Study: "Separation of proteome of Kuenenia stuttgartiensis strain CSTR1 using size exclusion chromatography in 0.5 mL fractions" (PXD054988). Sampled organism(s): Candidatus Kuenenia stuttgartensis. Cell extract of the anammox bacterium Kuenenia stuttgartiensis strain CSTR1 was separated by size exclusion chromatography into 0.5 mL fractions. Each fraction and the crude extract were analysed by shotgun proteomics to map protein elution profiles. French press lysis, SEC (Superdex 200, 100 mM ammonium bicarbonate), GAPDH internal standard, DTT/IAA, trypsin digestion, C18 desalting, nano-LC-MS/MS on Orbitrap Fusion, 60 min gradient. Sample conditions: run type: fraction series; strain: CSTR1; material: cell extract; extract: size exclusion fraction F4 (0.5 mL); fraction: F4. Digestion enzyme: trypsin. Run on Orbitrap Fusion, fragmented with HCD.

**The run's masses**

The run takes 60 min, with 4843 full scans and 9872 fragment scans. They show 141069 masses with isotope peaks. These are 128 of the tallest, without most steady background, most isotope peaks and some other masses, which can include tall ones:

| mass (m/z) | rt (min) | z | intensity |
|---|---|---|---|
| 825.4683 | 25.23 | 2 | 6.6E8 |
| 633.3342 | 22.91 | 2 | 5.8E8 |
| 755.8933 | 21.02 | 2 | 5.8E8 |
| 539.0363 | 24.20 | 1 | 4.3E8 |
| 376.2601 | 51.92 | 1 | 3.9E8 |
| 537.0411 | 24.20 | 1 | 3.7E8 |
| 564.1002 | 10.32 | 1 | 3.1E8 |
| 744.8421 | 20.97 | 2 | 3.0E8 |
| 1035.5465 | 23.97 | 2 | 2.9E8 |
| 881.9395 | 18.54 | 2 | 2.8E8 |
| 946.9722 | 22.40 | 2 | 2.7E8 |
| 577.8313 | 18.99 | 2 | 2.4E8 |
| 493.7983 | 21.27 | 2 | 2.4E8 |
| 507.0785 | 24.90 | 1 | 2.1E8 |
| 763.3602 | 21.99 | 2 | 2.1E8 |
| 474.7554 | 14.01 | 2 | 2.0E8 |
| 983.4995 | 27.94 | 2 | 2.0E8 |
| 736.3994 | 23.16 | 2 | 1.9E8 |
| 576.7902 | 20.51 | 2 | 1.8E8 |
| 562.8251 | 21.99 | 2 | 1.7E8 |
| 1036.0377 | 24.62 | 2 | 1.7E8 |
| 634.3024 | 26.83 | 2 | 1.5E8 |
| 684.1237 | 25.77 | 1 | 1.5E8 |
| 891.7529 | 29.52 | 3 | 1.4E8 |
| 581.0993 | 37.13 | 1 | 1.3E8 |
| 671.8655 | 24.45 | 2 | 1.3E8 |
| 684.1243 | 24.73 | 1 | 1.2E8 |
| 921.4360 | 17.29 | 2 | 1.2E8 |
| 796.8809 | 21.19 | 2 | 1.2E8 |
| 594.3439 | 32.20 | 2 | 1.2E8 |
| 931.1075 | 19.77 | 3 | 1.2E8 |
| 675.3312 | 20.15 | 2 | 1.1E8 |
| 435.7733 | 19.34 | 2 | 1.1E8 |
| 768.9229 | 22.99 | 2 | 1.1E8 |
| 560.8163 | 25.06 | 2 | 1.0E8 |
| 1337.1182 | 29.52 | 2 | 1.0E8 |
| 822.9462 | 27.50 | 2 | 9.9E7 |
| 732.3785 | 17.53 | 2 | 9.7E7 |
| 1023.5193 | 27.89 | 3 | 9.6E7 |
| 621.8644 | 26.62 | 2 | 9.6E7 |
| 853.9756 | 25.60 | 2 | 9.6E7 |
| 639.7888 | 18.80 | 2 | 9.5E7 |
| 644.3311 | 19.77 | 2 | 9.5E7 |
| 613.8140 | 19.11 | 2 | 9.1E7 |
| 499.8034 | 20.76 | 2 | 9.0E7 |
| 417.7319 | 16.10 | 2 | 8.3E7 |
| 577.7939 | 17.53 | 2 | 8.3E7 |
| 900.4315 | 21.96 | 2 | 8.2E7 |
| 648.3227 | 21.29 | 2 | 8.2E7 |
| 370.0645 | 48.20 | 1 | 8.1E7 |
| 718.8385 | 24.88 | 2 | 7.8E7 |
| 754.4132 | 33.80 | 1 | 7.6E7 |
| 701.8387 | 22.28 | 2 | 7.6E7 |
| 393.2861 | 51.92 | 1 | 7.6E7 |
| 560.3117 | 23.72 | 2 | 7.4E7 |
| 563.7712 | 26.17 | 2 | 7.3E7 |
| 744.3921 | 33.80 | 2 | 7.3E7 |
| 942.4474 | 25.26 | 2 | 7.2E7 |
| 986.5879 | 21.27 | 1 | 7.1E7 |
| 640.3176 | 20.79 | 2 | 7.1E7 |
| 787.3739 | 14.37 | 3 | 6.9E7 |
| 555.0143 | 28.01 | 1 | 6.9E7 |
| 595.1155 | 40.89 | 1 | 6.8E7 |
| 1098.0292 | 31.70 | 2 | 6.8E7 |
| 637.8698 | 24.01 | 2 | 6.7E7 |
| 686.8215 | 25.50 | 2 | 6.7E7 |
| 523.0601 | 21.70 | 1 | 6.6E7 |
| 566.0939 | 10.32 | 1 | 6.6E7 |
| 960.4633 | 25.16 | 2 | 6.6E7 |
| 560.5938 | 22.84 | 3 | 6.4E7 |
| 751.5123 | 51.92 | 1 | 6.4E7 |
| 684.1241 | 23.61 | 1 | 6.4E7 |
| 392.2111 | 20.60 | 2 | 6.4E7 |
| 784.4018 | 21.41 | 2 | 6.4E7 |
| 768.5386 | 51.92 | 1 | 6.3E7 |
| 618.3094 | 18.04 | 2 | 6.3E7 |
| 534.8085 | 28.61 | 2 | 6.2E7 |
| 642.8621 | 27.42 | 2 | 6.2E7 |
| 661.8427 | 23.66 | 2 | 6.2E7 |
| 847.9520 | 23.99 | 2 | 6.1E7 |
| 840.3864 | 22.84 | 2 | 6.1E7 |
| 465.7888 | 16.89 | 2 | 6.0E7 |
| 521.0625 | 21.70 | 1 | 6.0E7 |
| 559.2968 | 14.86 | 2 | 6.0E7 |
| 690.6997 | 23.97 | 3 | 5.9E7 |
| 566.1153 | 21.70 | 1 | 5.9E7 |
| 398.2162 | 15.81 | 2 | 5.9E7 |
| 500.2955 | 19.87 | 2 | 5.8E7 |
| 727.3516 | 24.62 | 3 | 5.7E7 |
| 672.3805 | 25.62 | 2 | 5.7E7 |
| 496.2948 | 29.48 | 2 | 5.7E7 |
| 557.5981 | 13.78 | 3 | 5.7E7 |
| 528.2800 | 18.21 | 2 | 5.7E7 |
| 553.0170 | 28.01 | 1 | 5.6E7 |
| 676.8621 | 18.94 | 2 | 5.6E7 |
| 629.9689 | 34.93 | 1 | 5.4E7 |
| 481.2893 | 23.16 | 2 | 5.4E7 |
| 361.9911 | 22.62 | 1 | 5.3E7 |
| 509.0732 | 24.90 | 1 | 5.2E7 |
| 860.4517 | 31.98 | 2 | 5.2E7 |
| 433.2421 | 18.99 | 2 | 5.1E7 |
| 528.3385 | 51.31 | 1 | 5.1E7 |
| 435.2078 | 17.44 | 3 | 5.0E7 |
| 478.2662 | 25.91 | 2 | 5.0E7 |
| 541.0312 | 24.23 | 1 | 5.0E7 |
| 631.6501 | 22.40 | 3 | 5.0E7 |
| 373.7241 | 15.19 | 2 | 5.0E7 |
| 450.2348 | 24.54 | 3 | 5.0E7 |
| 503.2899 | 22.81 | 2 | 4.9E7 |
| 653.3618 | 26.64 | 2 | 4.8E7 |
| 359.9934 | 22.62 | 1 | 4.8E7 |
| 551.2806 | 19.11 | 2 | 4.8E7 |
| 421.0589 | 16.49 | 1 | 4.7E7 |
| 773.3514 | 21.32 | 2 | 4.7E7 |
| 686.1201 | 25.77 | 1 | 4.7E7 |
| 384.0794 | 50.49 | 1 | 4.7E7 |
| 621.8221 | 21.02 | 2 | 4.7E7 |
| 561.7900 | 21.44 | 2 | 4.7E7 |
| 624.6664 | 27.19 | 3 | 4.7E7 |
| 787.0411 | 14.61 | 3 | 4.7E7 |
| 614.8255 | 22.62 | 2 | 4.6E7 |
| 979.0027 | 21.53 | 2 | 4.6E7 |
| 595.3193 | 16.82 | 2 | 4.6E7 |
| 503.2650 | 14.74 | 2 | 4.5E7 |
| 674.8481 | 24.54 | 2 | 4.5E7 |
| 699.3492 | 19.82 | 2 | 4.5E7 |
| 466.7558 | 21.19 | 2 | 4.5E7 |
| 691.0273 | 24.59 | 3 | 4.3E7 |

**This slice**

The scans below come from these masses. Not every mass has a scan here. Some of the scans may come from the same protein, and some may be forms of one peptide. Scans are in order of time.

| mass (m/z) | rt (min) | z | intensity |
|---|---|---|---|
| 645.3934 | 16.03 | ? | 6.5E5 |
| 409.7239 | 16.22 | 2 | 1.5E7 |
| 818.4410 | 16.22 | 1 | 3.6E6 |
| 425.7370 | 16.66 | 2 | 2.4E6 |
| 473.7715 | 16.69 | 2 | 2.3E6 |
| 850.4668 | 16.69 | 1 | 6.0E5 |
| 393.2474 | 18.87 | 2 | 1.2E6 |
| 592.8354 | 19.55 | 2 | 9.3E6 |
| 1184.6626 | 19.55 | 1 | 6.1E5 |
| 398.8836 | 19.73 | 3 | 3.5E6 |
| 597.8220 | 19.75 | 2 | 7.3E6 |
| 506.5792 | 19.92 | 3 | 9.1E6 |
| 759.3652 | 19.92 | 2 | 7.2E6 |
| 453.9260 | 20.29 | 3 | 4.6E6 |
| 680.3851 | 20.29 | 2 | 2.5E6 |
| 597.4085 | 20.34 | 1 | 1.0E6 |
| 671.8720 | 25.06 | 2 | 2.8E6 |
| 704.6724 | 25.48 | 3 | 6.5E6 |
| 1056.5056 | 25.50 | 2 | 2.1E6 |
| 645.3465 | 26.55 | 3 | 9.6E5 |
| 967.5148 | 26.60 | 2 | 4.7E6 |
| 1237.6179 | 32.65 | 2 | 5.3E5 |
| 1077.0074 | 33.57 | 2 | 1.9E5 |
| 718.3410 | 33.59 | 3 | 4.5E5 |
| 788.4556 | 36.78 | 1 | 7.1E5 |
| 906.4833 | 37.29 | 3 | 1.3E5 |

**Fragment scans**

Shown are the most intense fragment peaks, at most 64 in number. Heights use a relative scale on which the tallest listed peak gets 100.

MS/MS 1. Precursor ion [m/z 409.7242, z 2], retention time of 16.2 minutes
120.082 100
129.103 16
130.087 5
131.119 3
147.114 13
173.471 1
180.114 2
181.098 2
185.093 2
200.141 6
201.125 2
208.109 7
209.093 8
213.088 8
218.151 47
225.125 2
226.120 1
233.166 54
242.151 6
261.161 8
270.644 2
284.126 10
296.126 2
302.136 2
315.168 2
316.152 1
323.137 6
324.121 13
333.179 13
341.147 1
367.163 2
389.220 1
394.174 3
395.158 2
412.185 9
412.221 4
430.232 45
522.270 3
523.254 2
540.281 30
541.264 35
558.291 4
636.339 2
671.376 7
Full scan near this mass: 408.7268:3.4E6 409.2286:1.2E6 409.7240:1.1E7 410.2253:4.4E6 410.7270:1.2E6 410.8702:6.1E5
Call: FLQPDAK
Match probability: 99%
Alternative assignments: -
Protein: Small ribosomal subunit protein uS7 (rpsG, Q1Q142, Kuenenia stuttgartiensis)
Marked peaks:
* 147.114 = y1
* 218.151 = y2
* 333.179 = y3
* 430.232 = y4
* 558.291 = y5
* 671.376 = y6
* 261.161 = b2
* 389.220 = b3
* 129.103 = y1-H2O
* 130.087 = y1-NH3
* 200.141 = y2-H2O
* 201.125 = y2-NH3
* 315.168 = y3-H2O
* 316.152 = y3-NH3
* 412.221 = y4-H2O
* 540.281 = y5-H2O
* 541.264 = y5-NH3
* 270.644 = y5-H2O(2+)
* 233.166 = a2
* 185.093 = int(PD-CO)
* 213.088 = int(PD)
* 226.120 = int(QP)
* 242.151 = int(LQ)
* 284.126 = int(PDA)
* 341.147 = int(QPD)
* 412.185 = int(QPDA)
* 120.082 = imm(F)

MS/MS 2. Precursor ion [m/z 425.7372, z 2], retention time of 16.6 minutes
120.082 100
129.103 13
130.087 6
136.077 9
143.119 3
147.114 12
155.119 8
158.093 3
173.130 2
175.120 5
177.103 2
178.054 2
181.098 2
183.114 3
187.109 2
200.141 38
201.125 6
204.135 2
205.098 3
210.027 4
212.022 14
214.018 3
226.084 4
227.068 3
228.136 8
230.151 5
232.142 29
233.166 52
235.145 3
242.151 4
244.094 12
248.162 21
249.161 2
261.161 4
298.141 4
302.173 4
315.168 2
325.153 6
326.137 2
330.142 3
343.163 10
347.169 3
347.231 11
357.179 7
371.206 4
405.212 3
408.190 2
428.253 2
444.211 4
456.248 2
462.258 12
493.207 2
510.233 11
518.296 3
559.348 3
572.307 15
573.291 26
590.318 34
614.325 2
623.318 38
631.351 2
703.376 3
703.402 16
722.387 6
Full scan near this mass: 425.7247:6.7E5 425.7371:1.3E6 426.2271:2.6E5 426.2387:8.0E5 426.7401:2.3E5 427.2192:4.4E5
Call: FIQDVTK
Match probability: 95%
Alternative assignments: -
Protein: Deoxyhypusine synthase-like protein (dys-1, Q1Q3T5, Kuenenia stuttgartiensis)
Marked peaks:
* 147.114 = y1
* 248.162 = y2
* 347.231 = y3
* 462.258 = y4
* 590.318 = y5
* 703.402 = y6
* 261.161 = b2
* 129.103 = y1-H2O
* 130.087 = y1-NH3
* 230.151 = y2-H2O
* 572.307 = y5-H2O
* 573.291 = y5-NH3
* 371.206 = b3-H2O
* 233.166 = a2
* 173.130 = int(VT-CO)
* 183.114 = int(VT-H2O)
* 201.125 = int(VT)
* 242.151 = int(IQ)
* 244.094 = int(QD)
* 343.163 = int(QDV)
* 357.179 = int(IQD)
* 444.211 = int(QDVT)
* 456.248 = int(IQDV)
* 120.082 = imm(F)

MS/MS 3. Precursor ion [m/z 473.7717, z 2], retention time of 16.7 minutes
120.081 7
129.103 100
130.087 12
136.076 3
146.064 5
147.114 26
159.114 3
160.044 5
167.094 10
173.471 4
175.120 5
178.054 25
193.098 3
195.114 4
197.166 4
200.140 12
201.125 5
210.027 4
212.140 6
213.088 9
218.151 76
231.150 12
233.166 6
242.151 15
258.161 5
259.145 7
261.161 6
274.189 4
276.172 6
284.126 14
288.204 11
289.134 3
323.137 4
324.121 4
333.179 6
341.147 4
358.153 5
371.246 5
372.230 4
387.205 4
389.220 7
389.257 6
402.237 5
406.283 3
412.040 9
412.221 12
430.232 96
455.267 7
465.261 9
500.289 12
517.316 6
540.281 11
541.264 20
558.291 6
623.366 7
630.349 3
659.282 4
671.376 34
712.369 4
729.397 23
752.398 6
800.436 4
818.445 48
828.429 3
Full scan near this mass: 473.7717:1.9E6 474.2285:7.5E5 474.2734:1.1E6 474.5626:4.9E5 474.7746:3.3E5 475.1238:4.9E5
Relative to scan 1, the neutral mass is about 128.10 Da heavier. Recurring here: that scan's y1, y2, y3, y4, y5 and y6. Moved by the same mass: scan 1's b2 to 389.257 (b3 here), b3 to 517.316 (b4 here).
Call: KFLQPDAK
Match probability: 99%
Alternative assignments: -
Protein: Small ribosomal subunit protein uS7 (rpsG, Q1Q142, Kuenenia stuttgartiensis)
Marked peaks:
* 147.114 = y1
* 218.151 = y2
* 333.179 = y3
* 430.232 = y4
* 558.291 = y5
* 671.376 = y6
* 818.445 = y7
* 276.172 = b2
* 389.257 = b3
* 517.316 = b4
* 729.397 = b6
* 800.436 = b7
* 129.103 = y1-H2O
* 130.087 = y1-NH3
* 200.140 = y2-H2O
* 201.125 = y2-NH3
* 412.221 = y4-H2O
* 540.281 = y5-H2O
* 541.264 = y5-NH3
* 258.161 = b2-H2O
* 259.145 = b2-NH3
* 371.246 = b3-H2O
* 372.230 = b3-NH3
* 500.289 = b4-NH3
* 712.369 = b6-NH3
* 465.261 = precursor-NH3(2+)
* 213.088 = int(PD)
* 233.166 = int(FL-CO)
* 242.151 = int(LQ)
* 261.161 = int(FL)
* 284.126 = int(PDA)
* 341.147 = int(QPD)
* 389.220 = int(FLQ)
* 120.081 = imm(F)

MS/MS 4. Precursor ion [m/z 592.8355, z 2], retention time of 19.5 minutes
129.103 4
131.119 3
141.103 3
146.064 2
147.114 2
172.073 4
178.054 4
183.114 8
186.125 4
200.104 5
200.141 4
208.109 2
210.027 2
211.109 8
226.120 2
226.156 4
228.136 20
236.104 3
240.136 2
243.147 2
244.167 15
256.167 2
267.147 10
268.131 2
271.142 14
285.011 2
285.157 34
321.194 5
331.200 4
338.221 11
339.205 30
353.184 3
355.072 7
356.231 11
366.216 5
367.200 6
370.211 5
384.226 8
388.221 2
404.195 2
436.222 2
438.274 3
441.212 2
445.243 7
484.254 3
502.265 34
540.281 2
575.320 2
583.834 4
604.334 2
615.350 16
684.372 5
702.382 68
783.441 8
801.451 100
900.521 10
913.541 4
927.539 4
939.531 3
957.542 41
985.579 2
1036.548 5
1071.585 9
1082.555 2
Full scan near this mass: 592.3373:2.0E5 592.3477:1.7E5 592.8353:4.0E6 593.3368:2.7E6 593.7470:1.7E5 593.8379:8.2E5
Call: LNGVVSIGGGSPK
Match probability: 99%
Alternative assignments: -
Protein: Deoxyhypusine synthase-like protein (dys-1, Q1Q3T5, Kuenenia stuttgartiensis)
Marked peaks:
* 147.114 = y1
* 244.167 = y2
* 331.200 = y3
* 388.221 = y4
* 445.243 = y5
* 502.265 = y6
* 615.350 = y7
* 702.382 = y8
* 801.451 = y9
* 900.521 = y10
* 957.542 = y11
* 1071.585 = y12
* 228.136 = b2
* 285.157 = b3
* 384.226 = b4
* 129.103 = y1-H2O
* 226.156 = y2-H2O
* 370.211 = y4-H2O
* 484.254 = y6-H2O
* 684.372 = y8-H2O
* 783.441 = y9-H2O
* 939.531 = y11-H2O
* 211.109 = b2-NH3
* 267.147 = b3-H2O
* 268.131 = b3-NH3
* 366.216 = b4-H2O
* 367.200 = b4-NH3
* 200.141 = a2
* 356.231 = a4
* 583.834 = precursor-H2O(2+)
* 172.073 = int(NG)
* 256.167 = int(GVV)
* 271.142 = int(NGV)

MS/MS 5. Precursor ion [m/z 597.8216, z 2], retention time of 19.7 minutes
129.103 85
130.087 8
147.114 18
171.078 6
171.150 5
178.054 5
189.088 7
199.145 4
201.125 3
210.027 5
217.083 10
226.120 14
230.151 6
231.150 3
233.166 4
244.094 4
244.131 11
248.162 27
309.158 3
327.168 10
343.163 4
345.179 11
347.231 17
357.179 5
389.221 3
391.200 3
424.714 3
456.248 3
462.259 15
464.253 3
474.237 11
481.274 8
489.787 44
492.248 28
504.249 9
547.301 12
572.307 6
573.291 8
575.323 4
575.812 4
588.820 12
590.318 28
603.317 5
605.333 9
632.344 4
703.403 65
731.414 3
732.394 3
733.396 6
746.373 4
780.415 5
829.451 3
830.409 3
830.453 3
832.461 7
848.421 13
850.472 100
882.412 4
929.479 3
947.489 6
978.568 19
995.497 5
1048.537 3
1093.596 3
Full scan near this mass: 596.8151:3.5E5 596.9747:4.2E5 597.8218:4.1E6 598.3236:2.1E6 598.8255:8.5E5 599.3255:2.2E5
Compared with scan 2, this peptide measures about 344.17 Da heavier. Shared peaks include that scan's y1, y2, y3, y4, y5 and y6. Moved by the same mass: that scan's b2 to 605.333 (b5 here).
Call: TDKFIQDVTK
Match probability: 99%
Alternative assignments: -
Protein: Deoxyhypusine synthase-like protein (dys-1, Q1Q3T5, Kuenenia stuttgartiensis)
Marked peaks:
* 147.114 = y1
* 248.162 = y2
* 347.231 = y3
* 462.259 = y4
* 590.318 = y5
* 703.403 = y6
* 850.472 = y7
* 978.568 = y8
* 489.787 = y8(2+)
* 1093.596 = y9
* 547.301 = y9(2+)
* 217.083 = b2
* 345.179 = b3
* 492.248 = b4
* 605.333 = b5
* 733.396 = b6
* 848.421 = b7
* 424.714 = b7(2+)
* 947.489 = b8
* 1048.537 = b9
* 129.103 = y1-H2O
* 130.087 = y1-NH3
* 230.151 = y2-H2O
* 572.307 = y5-H2O
* 573.291 = y5-NH3
* 832.461 = y7-H2O
* 481.274 = y8-NH3(2+)
* 327.168 = b3-H2O
* 474.237 = b4-H2O
* 830.409 = b7-H2O
* 929.479 = b8-H2O
* 189.088 = a2
* 464.253 = a4
* 588.820 = precursor-H2O(2+)
* 201.125 = int(VT)
* 244.094 = int(QD)
* 244.131 = int(DK)
* 343.163 = int(QDV)
* 357.179 = int(IQD)
* 389.221 = int(FIQ)
* 391.200 = int(DKF)
* 456.248 = int(IQDV)
* 504.249 = int(FIQD)

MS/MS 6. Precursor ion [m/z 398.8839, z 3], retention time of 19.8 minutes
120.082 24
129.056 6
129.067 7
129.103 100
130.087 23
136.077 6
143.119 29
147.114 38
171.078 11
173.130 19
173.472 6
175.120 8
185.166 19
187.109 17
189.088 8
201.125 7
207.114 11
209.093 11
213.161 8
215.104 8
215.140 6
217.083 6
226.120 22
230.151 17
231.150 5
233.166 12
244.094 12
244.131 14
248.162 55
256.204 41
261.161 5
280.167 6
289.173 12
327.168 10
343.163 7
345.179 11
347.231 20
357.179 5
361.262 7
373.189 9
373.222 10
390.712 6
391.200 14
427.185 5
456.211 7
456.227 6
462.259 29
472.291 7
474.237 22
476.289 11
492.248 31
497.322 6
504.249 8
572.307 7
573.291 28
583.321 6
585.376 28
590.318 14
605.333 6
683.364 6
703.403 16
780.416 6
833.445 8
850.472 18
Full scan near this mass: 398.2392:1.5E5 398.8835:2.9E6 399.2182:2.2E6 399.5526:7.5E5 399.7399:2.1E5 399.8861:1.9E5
The same neutral mass as scan 5, at another charge and at about the same time. Recurring here: scan 5's b5, y1, y2, y3, y4, y5, y6 and y7.
Call: TDKFIQDVTK
Match probability: 99%
Alternative assignments: -
Protein: Deoxyhypusine synthase-like protein (dys-1, Q1Q3T5, Kuenenia stuttgartiensis)
Marked peaks:
* 147.114 = y1
* 248.162 = y2
* 347.231 = y3
* 462.259 = y4
* 590.318 = y5
* 703.403 = y6
* 850.472 = y7
* 217.083 = b2
* 345.179 = b3
* 492.248 = b4
* 605.333 = b5
* 129.103 = y1-H2O
* 130.087 = y1-NH3
* 230.151 = y2-H2O
* 572.307 = y5-H2O
* 573.291 = y5-NH3
* 833.445 = y7-NH3
* 327.168 = b3-H2O
* 474.237 = b4-H2O
* 189.088 = a2
* 173.130 = int(VT-CO)
* 187.109 = int(DV-CO)
* 201.125 = int(VT)
* 215.104 = int(DV)
* 233.166 = int(FI-CO)
* 244.094 = int(QD)
* 244.131 = int(DK)
* 261.161 = int(FI)
* 343.163 = int(QDV)
* 357.179 = int(IQD)
* 391.200 = int(DKF)
* 504.249 = int(FIQD)
* 120.082 = imm(F)

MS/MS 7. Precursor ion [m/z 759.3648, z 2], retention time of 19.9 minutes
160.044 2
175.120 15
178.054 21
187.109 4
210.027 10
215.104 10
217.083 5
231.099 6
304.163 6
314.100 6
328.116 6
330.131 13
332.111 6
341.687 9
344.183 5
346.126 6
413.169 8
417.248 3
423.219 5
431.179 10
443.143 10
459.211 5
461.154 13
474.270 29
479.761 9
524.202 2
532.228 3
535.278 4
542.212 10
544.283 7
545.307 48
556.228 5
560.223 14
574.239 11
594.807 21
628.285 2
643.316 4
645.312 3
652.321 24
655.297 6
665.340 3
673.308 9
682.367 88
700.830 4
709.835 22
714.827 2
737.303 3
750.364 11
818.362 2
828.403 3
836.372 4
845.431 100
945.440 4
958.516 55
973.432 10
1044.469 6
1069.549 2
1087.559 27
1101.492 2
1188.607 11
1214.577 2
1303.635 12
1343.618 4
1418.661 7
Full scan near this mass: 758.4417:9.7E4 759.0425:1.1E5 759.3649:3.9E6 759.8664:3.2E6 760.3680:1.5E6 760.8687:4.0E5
Call: VDDTELYHAGIER
Match probability: 99%
Alternative assignments: -
Protein: Deoxyhypusine synthase-like protein (dys-1, Q1Q3T5, Kuenenia stuttgartiensis)
Marked peaks:
* 175.120 = y1
* 304.163 = y2
* 417.248 = y3
* 474.270 = y4
* 545.307 = y5
* 682.367 = y6
* 341.687 = y6(2+)
* 845.431 = y7
* 423.219 = y7(2+)
* 958.516 = y8
* 479.761 = y8(2+)
* 1087.559 = y9
* 544.283 = y9(2+)
* 1188.607 = y10
* 594.807 = y10(2+)
* 1303.635 = y11
* 652.321 = y11(2+)
* 1418.661 = y12
* 709.835 = y12(2+)
* 215.104 = b2
* 330.131 = b3
* 431.179 = b4
* 560.223 = b5
* 673.308 = b6
* 836.372 = b7
* 973.432 = b8
* 1044.469 = b9
* 1101.492 = b10
* 1214.577 = b11
* 1343.618 = b12
* 665.340 = y6-NH3
* 828.403 = y7-NH3
* 1069.549 = y9-H2O
* 535.278 = y9-H2O(2+)
* 643.316 = y11-H2O(2+)
* 700.830 = y12-H2O(2+)
* 413.169 = b4-H2O
* 542.212 = b5-H2O
* 655.297 = b6-H2O
* 818.362 = b7-H2O
* 187.109 = a2
* 532.228 = a5
* 645.312 = a6
* 945.440 = a8
* 750.364 = precursor-H2O(2+)
* 217.083 = int(DT)
* 231.099 = int(TE)
* 314.100 = int(DDT-H2O)
* 328.116 = int(DTE-H2O)
* 332.111 = int(DDT)
* 344.183 = int(TEL)
* 346.126 = int(DTE)
* 459.211 = int(DTEL)
* 461.154 = int(DDTE)

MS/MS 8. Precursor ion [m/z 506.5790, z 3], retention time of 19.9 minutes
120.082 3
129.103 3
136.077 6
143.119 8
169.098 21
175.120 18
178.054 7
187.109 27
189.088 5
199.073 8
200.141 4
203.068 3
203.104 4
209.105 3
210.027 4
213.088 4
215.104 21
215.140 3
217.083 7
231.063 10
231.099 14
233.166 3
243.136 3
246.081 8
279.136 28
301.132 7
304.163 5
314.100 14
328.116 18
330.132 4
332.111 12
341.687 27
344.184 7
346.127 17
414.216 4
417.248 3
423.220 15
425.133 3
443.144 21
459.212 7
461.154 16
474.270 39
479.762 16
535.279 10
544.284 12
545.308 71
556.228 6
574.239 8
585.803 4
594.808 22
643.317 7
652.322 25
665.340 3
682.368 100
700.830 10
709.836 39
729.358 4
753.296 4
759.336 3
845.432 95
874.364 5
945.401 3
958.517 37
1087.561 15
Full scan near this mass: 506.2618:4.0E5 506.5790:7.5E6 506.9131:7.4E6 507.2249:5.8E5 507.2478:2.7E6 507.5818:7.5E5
Same neutral mass as scan 7, at another charge and at about the same time. The peaks in common include that scan's y7(2+), y8, y8(2+), y9, y9(2+), y10(2+), y11(2+) and y12(2+).
Call: VDDTELYHAGIER
Match probability: 99%
Alternative assignments: -
Protein: Deoxyhypusine synthase-like protein (dys-1, Q1Q3T5, Kuenenia stuttgartiensis)
Marked peaks:
* 175.120 = y1
* 304.163 = y2
* 417.248 = y3
* 474.270 = y4
* 545.308 = y5
* 682.368 = y6
* 341.687 = y6(2+)
* 845.432 = y7
* 423.220 = y7(2+)
* 958.517 = y8
* 479.762 = y8(2+)
* 1087.561 = y9
* 544.284 = y9(2+)
* 594.808 = y10(2+)
* 652.322 = y11(2+)
* 709.836 = y12(2+)
* 215.104 = b2
* 330.132 = b3
* 665.340 = y6-NH3
* 414.216 = y7-H2O(2+)
* 535.279 = y9-H2O(2+)
* 585.803 = y10-H2O(2+)
* 643.317 = y11-H2O(2+)
* 700.830 = y12-H2O(2+)
* 187.109 = a2
* 189.088 = int(DT-CO)
* 199.073 = int(DT-H2O)
* 203.068 = int(DD-CO)
* 203.104 = int(TE-CO)
* 209.105 = int(HA)
* 213.088 = int(TE-H2O)
* 215.140 = int(EL-CO)
* 217.083 = int(DT)
* 231.063 = int(DD)
* 231.099 = int(TE)
* 243.136 = int(EL)
* 301.132 = int(YH)
* 314.100 = int(DDT-H2O)
* 328.116 = int(DTE-H2O)
* 332.111 = int(DDT)
* 344.184 = int(TEL)
* 346.127 = int(DTE)
* 459.212 = int(DTEL)
* 461.154 = int(DDTE)
* 136.077 = imm(Y)

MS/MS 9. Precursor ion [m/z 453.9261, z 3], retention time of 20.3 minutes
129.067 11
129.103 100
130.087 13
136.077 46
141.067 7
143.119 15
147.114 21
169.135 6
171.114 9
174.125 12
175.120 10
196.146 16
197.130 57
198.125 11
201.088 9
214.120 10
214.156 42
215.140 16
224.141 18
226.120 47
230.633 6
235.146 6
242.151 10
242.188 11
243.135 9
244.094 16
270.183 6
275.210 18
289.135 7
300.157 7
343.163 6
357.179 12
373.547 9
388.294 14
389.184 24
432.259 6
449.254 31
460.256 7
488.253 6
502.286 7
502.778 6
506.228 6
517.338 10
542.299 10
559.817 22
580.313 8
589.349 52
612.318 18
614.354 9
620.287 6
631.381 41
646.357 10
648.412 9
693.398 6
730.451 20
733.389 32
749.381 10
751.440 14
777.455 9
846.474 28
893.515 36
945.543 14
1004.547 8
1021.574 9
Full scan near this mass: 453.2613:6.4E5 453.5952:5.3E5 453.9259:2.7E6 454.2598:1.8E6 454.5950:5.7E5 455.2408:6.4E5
Call: QLPQYVNELKK
Match probability: 99%
Alternative assignments: -
Protein: Deoxyhypusine synthase-like protein (dys-1, Q1Q3T5, Kuenenia stuttgartiensis)
Marked peaks:
* 147.114 = y1
* 275.210 = y2
* 388.294 = y3
* 517.338 = y4
* 631.381 = y5
* 730.451 = y6
* 893.515 = y7
* 1021.574 = y8
* 559.817 = y9(2+)
* 373.547 = y9(3+)
* 242.151 = b2
* 129.103 = y1-H2O
* 130.087 = y1-NH3
* 614.354 = y5-NH3
* 1004.547 = y8-NH3
* 502.286 = y8-H2O(2+)
* 502.778 = y8-NH3(2+)
* 224.141 = b2-H2O
* 449.254 = b4-H2O
* 612.318 = b5-H2O
* 214.156 = a2
* 343.163 = int(VNE)
* 357.179 = int(NEL)
* 389.184 = int(PQY)
* 488.253 = int(PQYV)
* 506.228 = int(YVNE)
* 136.077 = imm(Y)

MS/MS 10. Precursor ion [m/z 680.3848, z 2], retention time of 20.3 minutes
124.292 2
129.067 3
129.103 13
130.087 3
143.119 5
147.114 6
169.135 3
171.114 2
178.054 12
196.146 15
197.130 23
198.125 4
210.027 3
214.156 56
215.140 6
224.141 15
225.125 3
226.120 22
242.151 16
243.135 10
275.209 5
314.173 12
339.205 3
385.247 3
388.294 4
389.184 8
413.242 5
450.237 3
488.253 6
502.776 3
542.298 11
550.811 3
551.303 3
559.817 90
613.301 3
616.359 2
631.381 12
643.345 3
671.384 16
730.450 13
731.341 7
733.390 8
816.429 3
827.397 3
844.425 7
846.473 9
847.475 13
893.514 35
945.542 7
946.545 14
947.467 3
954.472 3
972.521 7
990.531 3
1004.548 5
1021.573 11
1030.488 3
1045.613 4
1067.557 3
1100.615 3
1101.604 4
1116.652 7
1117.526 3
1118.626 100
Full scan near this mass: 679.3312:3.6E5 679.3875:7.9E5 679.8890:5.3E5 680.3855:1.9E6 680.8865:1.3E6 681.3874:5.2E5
Same neutral mass as scan 9, at another charge and at about the same time. The peaks in common include scan 9's y1, y2, y3, y5, y6, y7, y8 and y9(2+).
Call: QLPQYVNELKK
Match probability: 99%
Alternative assignments: -
Protein: Deoxyhypusine synthase-like protein (dys-1, Q1Q3T5, Kuenenia stuttgartiensis)
Marked peaks:
* 147.114 = y1
* 275.209 = y2
* 388.294 = y3
* 631.381 = y5
* 730.450 = y6
* 893.514 = y7
* 1021.573 = y8
* 1118.626 = y9
* 559.817 = y9(2+)
* 616.359 = y10(2+)
* 242.151 = b2
* 339.205 = b3
* 129.103 = y1-H2O
* 130.087 = y1-NH3
* 1004.548 = y8-NH3
* 502.776 = y8-NH3(2+)
* 1100.615 = y9-H2O
* 1101.604 = y9-NH3
* 550.811 = y9-H2O(2+)
* 551.303 = y9-NH3(2+)
* 224.141 = b2-H2O
* 225.125 = b2-NH3
* 450.237 = b4-NH3
* 613.301 = b5-NH3
* 954.472 = b8-H2O
* 1067.557 = b9-H2O
* 214.156 = a2
* 671.384 = precursor-H2O(2+)
* 198.125 = int(PQ-CO)
* 215.140 = int(EL-CO)
* 226.120 = int(PQ)
* 243.135 = int(EL)
* 389.184 = int(PQY)
* 488.253 = int(PQYV)
* 731.341 = int(PQYVNE)

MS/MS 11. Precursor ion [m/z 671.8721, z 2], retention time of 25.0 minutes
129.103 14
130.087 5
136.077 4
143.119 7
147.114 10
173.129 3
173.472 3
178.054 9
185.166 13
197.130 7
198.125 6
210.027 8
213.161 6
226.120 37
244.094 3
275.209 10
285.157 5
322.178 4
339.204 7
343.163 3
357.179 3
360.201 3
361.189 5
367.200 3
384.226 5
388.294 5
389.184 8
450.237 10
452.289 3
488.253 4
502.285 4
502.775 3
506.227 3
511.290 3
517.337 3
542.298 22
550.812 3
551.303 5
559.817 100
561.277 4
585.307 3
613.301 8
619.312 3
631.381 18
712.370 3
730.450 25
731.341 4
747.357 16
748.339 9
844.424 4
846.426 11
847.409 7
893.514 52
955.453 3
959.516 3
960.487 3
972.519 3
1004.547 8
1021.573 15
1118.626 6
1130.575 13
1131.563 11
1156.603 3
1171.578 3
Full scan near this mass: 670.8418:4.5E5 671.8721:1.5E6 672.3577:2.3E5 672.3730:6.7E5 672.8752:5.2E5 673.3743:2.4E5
Against scan 10, the neutral mass is about 17.03 Da lighter. The peaks in common include scan 10's y2, y3, y5, y6, y7, y8, y9 and y9(2+). Moved by the same mass: that scan's b3 to 322.178.
Call: [Gln->pyro-Glu]-QLPQYVNELKK
Match probability: 99%
Alternative assignments: -
Protein: Deoxyhypusine synthase-like protein (dys-1, Q1Q3T5, Kuenenia stuttgartiensis)
Marked peaks:
* 147.114 = y1
* 275.209 = y2
* 388.294 = y3
* 517.337 = y4
* 631.381 = y5
* 730.450 = y6
* 893.514 = y7
* 1021.573 = y8
* 511.290 = y8(2+)
* 1118.626 = y9
* 559.817 = y9(2+)
* 322.178 = b3
* 450.237 = b4
* 613.301 = b5
* 712.370 = b6
* 955.453 = b8
* 129.103 = y1-H2O
* 130.087 = y1-NH3
* 1004.547 = y8-NH3
* 502.285 = y8-H2O(2+)
* 502.775 = y8-NH3(2+)
* 550.812 = y9-H2O(2+)
* 551.303 = y9-NH3(2+)
* 197.130 = a2
* 585.307 = a5
* 198.125 = int(PQ-CO)
* 226.120 = int(PQ)
* 244.094 = int(NE)
* 339.204 = int(LPQ)
* 343.163 = int(VNE)
* 357.179 = int(NEL)
* 389.184 = int(PQY)
* 488.253 = int(PQYV)
* 506.227 = int(YVNE)
* 731.341 = int(PQYVNE)
* 136.077 = imm(Y)
Probable second peptide in the scan: VIGNLVWSNQGR/2 at m/z 671.87, with b2 213.161, y3 360.201, b4 384.226, y5 561.277, y6 747.357, y7 846.426, y8 959.516, y10 1130.575

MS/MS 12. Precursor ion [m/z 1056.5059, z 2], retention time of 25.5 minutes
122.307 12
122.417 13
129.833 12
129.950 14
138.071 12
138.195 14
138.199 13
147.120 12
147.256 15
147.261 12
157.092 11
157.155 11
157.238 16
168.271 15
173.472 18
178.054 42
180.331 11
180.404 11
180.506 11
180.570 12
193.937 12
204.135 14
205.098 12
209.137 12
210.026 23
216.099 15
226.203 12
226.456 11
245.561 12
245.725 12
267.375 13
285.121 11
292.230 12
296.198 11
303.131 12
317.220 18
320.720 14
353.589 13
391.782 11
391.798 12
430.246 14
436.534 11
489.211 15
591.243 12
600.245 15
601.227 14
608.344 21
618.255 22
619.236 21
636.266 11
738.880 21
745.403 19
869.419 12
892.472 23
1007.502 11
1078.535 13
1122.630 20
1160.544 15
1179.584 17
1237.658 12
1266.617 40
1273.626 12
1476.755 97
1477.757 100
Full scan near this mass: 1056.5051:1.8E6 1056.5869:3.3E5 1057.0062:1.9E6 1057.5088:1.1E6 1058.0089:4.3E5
Call: GFSNTEPISTADFHYQLGK
Match probability: 99%
Alternative assignments: -
Protein: Deoxyhypusine synthase-like protein (dys-1, Q1Q3T5, Kuenenia stuttgartiensis)
Marked peaks:
* 204.135 = y2
* 317.220 = y3
* 608.344 = y5
* 745.403 = y6
* 892.472 = y7
* 1007.502 = y8
* 1078.535 = y9
* 1179.584 = y10
* 1266.617 = y11
* 1476.755 = y13
* 738.880 = y13(2+)
* 205.098 = b2
* 636.266 = b6
* 489.211 = b5-H2O
* 618.255 = b6-H2O
* 619.236 = b6-NH3
* 285.121 = int(SNT-H2O)
* 303.131 = int(SNT)
* 1477.757 = y13 13C

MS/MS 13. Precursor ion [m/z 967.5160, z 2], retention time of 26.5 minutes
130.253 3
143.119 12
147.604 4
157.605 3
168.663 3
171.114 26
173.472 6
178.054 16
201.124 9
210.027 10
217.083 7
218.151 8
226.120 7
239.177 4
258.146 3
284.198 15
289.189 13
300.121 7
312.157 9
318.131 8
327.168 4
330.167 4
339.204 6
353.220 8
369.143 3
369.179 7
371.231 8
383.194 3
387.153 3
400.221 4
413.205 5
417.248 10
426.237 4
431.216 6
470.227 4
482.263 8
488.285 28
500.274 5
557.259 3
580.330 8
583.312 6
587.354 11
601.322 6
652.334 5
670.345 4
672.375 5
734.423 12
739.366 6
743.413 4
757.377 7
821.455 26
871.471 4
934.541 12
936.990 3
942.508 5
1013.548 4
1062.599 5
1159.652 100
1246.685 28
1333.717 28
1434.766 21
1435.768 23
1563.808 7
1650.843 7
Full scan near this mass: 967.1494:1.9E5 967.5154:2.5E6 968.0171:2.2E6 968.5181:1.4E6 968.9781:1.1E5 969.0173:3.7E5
Call: AVLSETSSPQLSFVAQAAK
Match probability: 99%
Alternative assignments: -
Protein: Deoxyhypusine synthase-like protein (dys-1, Q1Q3T5, Kuenenia stuttgartiensis)
Marked peaks:
* 218.151 = y2
* 289.189 = y3
* 417.248 = y4
* 488.285 = y5
* 587.354 = y6
* 734.423 = y7
* 821.455 = y8
* 934.541 = y9
* 1062.599 = y10
* 1159.652 = y11
* 580.330 = y11(2+)
* 1246.685 = y12
* 1333.717 = y13
* 1434.766 = y14
* 1563.808 = y15
* 1650.843 = y16
* 171.114 = b2
* 284.198 = b3
* 371.231 = b4
* 500.274 = b5
* 601.322 = b6
* 201.124 = y2-NH3
* 400.221 = y4-NH3
* 353.220 = b4-H2O
* 482.263 = b5-H2O
* 583.312 = b6-H2O
* 670.345 = b7-H2O
* 757.377 = b8-H2O
* 143.119 = a2
* 217.083 = int(SE)
* 226.120 = int(PQ)
* 300.121 = int(SET-H2O)
* 312.157 = int(LSE-H2O)
* 318.131 = int(SET)
* 330.167 = int(LSE)
* 339.204 = int(PQL)
* 426.237 = int(SPQL)
* 431.216 = int(LSET)
* 672.375 = int(PQLSFV)
* 1435.768 = y14 13C

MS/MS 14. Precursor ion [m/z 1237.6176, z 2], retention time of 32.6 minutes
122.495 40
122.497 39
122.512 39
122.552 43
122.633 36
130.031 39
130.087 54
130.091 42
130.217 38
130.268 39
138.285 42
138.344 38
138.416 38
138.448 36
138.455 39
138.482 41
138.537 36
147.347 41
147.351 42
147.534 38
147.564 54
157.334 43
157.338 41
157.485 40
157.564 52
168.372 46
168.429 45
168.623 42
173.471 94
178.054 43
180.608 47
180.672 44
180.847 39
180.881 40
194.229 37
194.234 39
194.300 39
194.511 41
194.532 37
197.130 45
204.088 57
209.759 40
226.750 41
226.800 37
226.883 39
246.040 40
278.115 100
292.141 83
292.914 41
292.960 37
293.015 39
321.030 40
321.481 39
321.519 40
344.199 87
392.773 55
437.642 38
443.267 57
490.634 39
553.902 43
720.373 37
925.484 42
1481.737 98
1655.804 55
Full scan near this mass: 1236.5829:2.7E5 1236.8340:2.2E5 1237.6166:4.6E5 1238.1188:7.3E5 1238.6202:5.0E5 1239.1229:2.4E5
Call: YNVPVFVSSPGDSSIGMNLSYLK
Match probability: 60%
Alternative assignments: none of these, probability 40%
Protein: Deoxyhypusine synthase-like protein (dys-1, Q1Q3T5, Kuenenia stuttgartiensis), if the peptide is right
Marked peaks:
* 925.484 = y8
* 1481.737 = y14
* 1655.804 = y16
* 278.115 = b2
* 720.373 = b6
* 130.087 = y1-NH3

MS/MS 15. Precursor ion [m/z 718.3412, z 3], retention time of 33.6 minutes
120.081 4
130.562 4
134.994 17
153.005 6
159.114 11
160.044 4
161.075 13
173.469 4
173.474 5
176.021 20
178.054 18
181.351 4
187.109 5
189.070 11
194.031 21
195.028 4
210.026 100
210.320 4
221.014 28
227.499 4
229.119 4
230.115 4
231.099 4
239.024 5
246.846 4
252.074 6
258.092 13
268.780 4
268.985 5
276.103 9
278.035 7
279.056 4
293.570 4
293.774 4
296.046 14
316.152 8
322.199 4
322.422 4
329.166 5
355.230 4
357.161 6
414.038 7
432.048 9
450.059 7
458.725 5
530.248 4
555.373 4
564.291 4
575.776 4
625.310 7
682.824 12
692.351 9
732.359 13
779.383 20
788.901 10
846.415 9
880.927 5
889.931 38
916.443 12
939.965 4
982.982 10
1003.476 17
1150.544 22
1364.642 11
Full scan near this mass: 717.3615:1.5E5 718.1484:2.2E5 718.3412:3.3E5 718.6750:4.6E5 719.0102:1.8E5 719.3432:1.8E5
Call: GMSVSDLVDVFSHSGAFNAGR
Match probability: 99%
Alternative assignments: -
Protein: Deoxyhypusine synthase-like protein (dys-1, Q1Q3T5, Kuenenia stuttgartiensis)
Marked peaks:
* 564.291 = y5
* 692.351 = y7
* 779.383 = y8
* 916.443 = y9
* 458.725 = y9(2+)
* 575.776 = y11(2+)
* 625.310 = y12(2+)
* 1364.642 = y13
* 682.824 = y13(2+)
* 732.359 = y14(2+)
* 788.901 = y15(2+)
* 846.415 = y16(2+)
* 889.931 = y17(2+)
* 982.982 = y19(2+)
* 189.070 = b2
* 276.103 = b3
* 1003.476 = b10
* 1150.544 = b11
* 880.927 = y17-H2O(2+)
* 258.092 = b3-H2O
* 357.161 = b4-H2O
* 161.075 = a2
* 159.114 = int(SV-CO)
* 187.109 = int(SV)
* 229.119 = int(DL)
* 316.152 = int(SDL)
* 120.081 = imm(F)

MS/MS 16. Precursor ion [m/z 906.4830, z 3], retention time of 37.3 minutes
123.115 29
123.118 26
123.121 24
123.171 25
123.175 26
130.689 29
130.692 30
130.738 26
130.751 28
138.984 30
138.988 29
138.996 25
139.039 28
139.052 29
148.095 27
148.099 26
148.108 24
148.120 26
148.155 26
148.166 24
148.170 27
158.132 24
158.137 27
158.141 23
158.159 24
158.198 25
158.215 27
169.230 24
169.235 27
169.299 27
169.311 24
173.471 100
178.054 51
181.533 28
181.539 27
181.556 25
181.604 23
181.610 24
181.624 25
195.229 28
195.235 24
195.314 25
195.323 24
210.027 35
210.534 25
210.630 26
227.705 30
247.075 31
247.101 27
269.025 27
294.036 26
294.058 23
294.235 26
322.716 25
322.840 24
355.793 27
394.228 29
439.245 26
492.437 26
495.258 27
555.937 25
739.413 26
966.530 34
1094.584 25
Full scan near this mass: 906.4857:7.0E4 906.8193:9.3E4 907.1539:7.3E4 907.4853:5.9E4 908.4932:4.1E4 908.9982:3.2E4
Call: LQGNNLVIDTDIDVIQSTAIVFNSK
Match probability: 60%
Alternative assignments: none of these, probability 40%
Protein: Deoxyhypusine synthase-like protein (dys-1, Q1Q3T5, Kuenenia stuttgartiensis), if the peptide is right
Marked peaks:
* 495.258 = y4
* 966.530 = y9
* 1094.584 = y10
* 739.413 = b7

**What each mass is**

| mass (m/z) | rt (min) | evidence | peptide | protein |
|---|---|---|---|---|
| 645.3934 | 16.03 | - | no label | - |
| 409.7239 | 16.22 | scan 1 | FLQPDAK | rpsG |
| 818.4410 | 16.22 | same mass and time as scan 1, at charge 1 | FLQPDAK | rpsG |
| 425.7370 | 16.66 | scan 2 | FIQDVTK | dys-1 |
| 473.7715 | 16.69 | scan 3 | KFLQPDAK | rpsG |
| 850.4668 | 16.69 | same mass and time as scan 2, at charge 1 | FIQDVTK | dys-1 |
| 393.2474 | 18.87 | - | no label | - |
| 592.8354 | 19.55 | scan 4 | LNGVVSIGGGSPK | dys-1 |
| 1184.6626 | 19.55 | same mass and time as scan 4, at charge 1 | LNGVVSIGGGSPK | dys-1 |
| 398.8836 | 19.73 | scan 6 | TDKFIQDVTK | dys-1 |
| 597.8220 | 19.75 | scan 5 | TDKFIQDVTK | dys-1 |
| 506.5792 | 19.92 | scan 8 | VDDTELYHAGIER | dys-1 |
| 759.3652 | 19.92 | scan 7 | VDDTELYHAGIER | dys-1 |
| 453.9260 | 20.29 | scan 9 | QLPQYVNELKK | dys-1 |
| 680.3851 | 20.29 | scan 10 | QLPQYVNELKK | dys-1 |
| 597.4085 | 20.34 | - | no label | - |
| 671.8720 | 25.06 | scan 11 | [Gln->pyro-Glu]-QLPQYVNELKK | dys-1 |
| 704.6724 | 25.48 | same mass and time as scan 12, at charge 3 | GFSNTEPISTADFHYQLGK | dys-1 |
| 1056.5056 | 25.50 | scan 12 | GFSNTEPISTADFHYQLGK | dys-1 |
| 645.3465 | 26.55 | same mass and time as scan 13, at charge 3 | AVLSETSSPQLSFVAQAAK | dys-1 |
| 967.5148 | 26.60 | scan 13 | AVLSETSSPQLSFVAQAAK | dys-1 |
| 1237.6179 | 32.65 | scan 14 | YNVPVFVSSPGDSSIGMNLSYLK (uncertain) | dys-1, if the peptide is right |
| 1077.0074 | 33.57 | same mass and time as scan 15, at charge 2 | GMSVSDLVDVFSHSGAFNAGR | dys-1 |
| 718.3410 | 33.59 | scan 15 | GMSVSDLVDVFSHSGAFNAGR | dys-1 |
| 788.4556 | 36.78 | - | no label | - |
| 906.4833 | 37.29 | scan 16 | LQGNNLVIDTDIDVIQSTAIVFNSK (uncertain) | dys-1, if the peptide is right |

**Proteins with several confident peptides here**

- Scans 1 and 3: 2 peptides of Small ribosomal subunit protein uS7 (rpsG, Q1Q142, Kuenenia stuttgartiensis). These scans cover residues 10-17 of its 160 residues.
- Scans 2, 4, 5, 6, 7, 8, 9, 10, 11, 12, 13 and 15: 8 peptides of Deoxyhypusine synthase-like protein (dys-1, Q1Q3T5, Kuenenia stuttgartiensis). These scans cover residues 31-51, 124-136, 150-197, 246-258 and 350-360 of its 364 residues. Scans 14 and 16 may belong here too.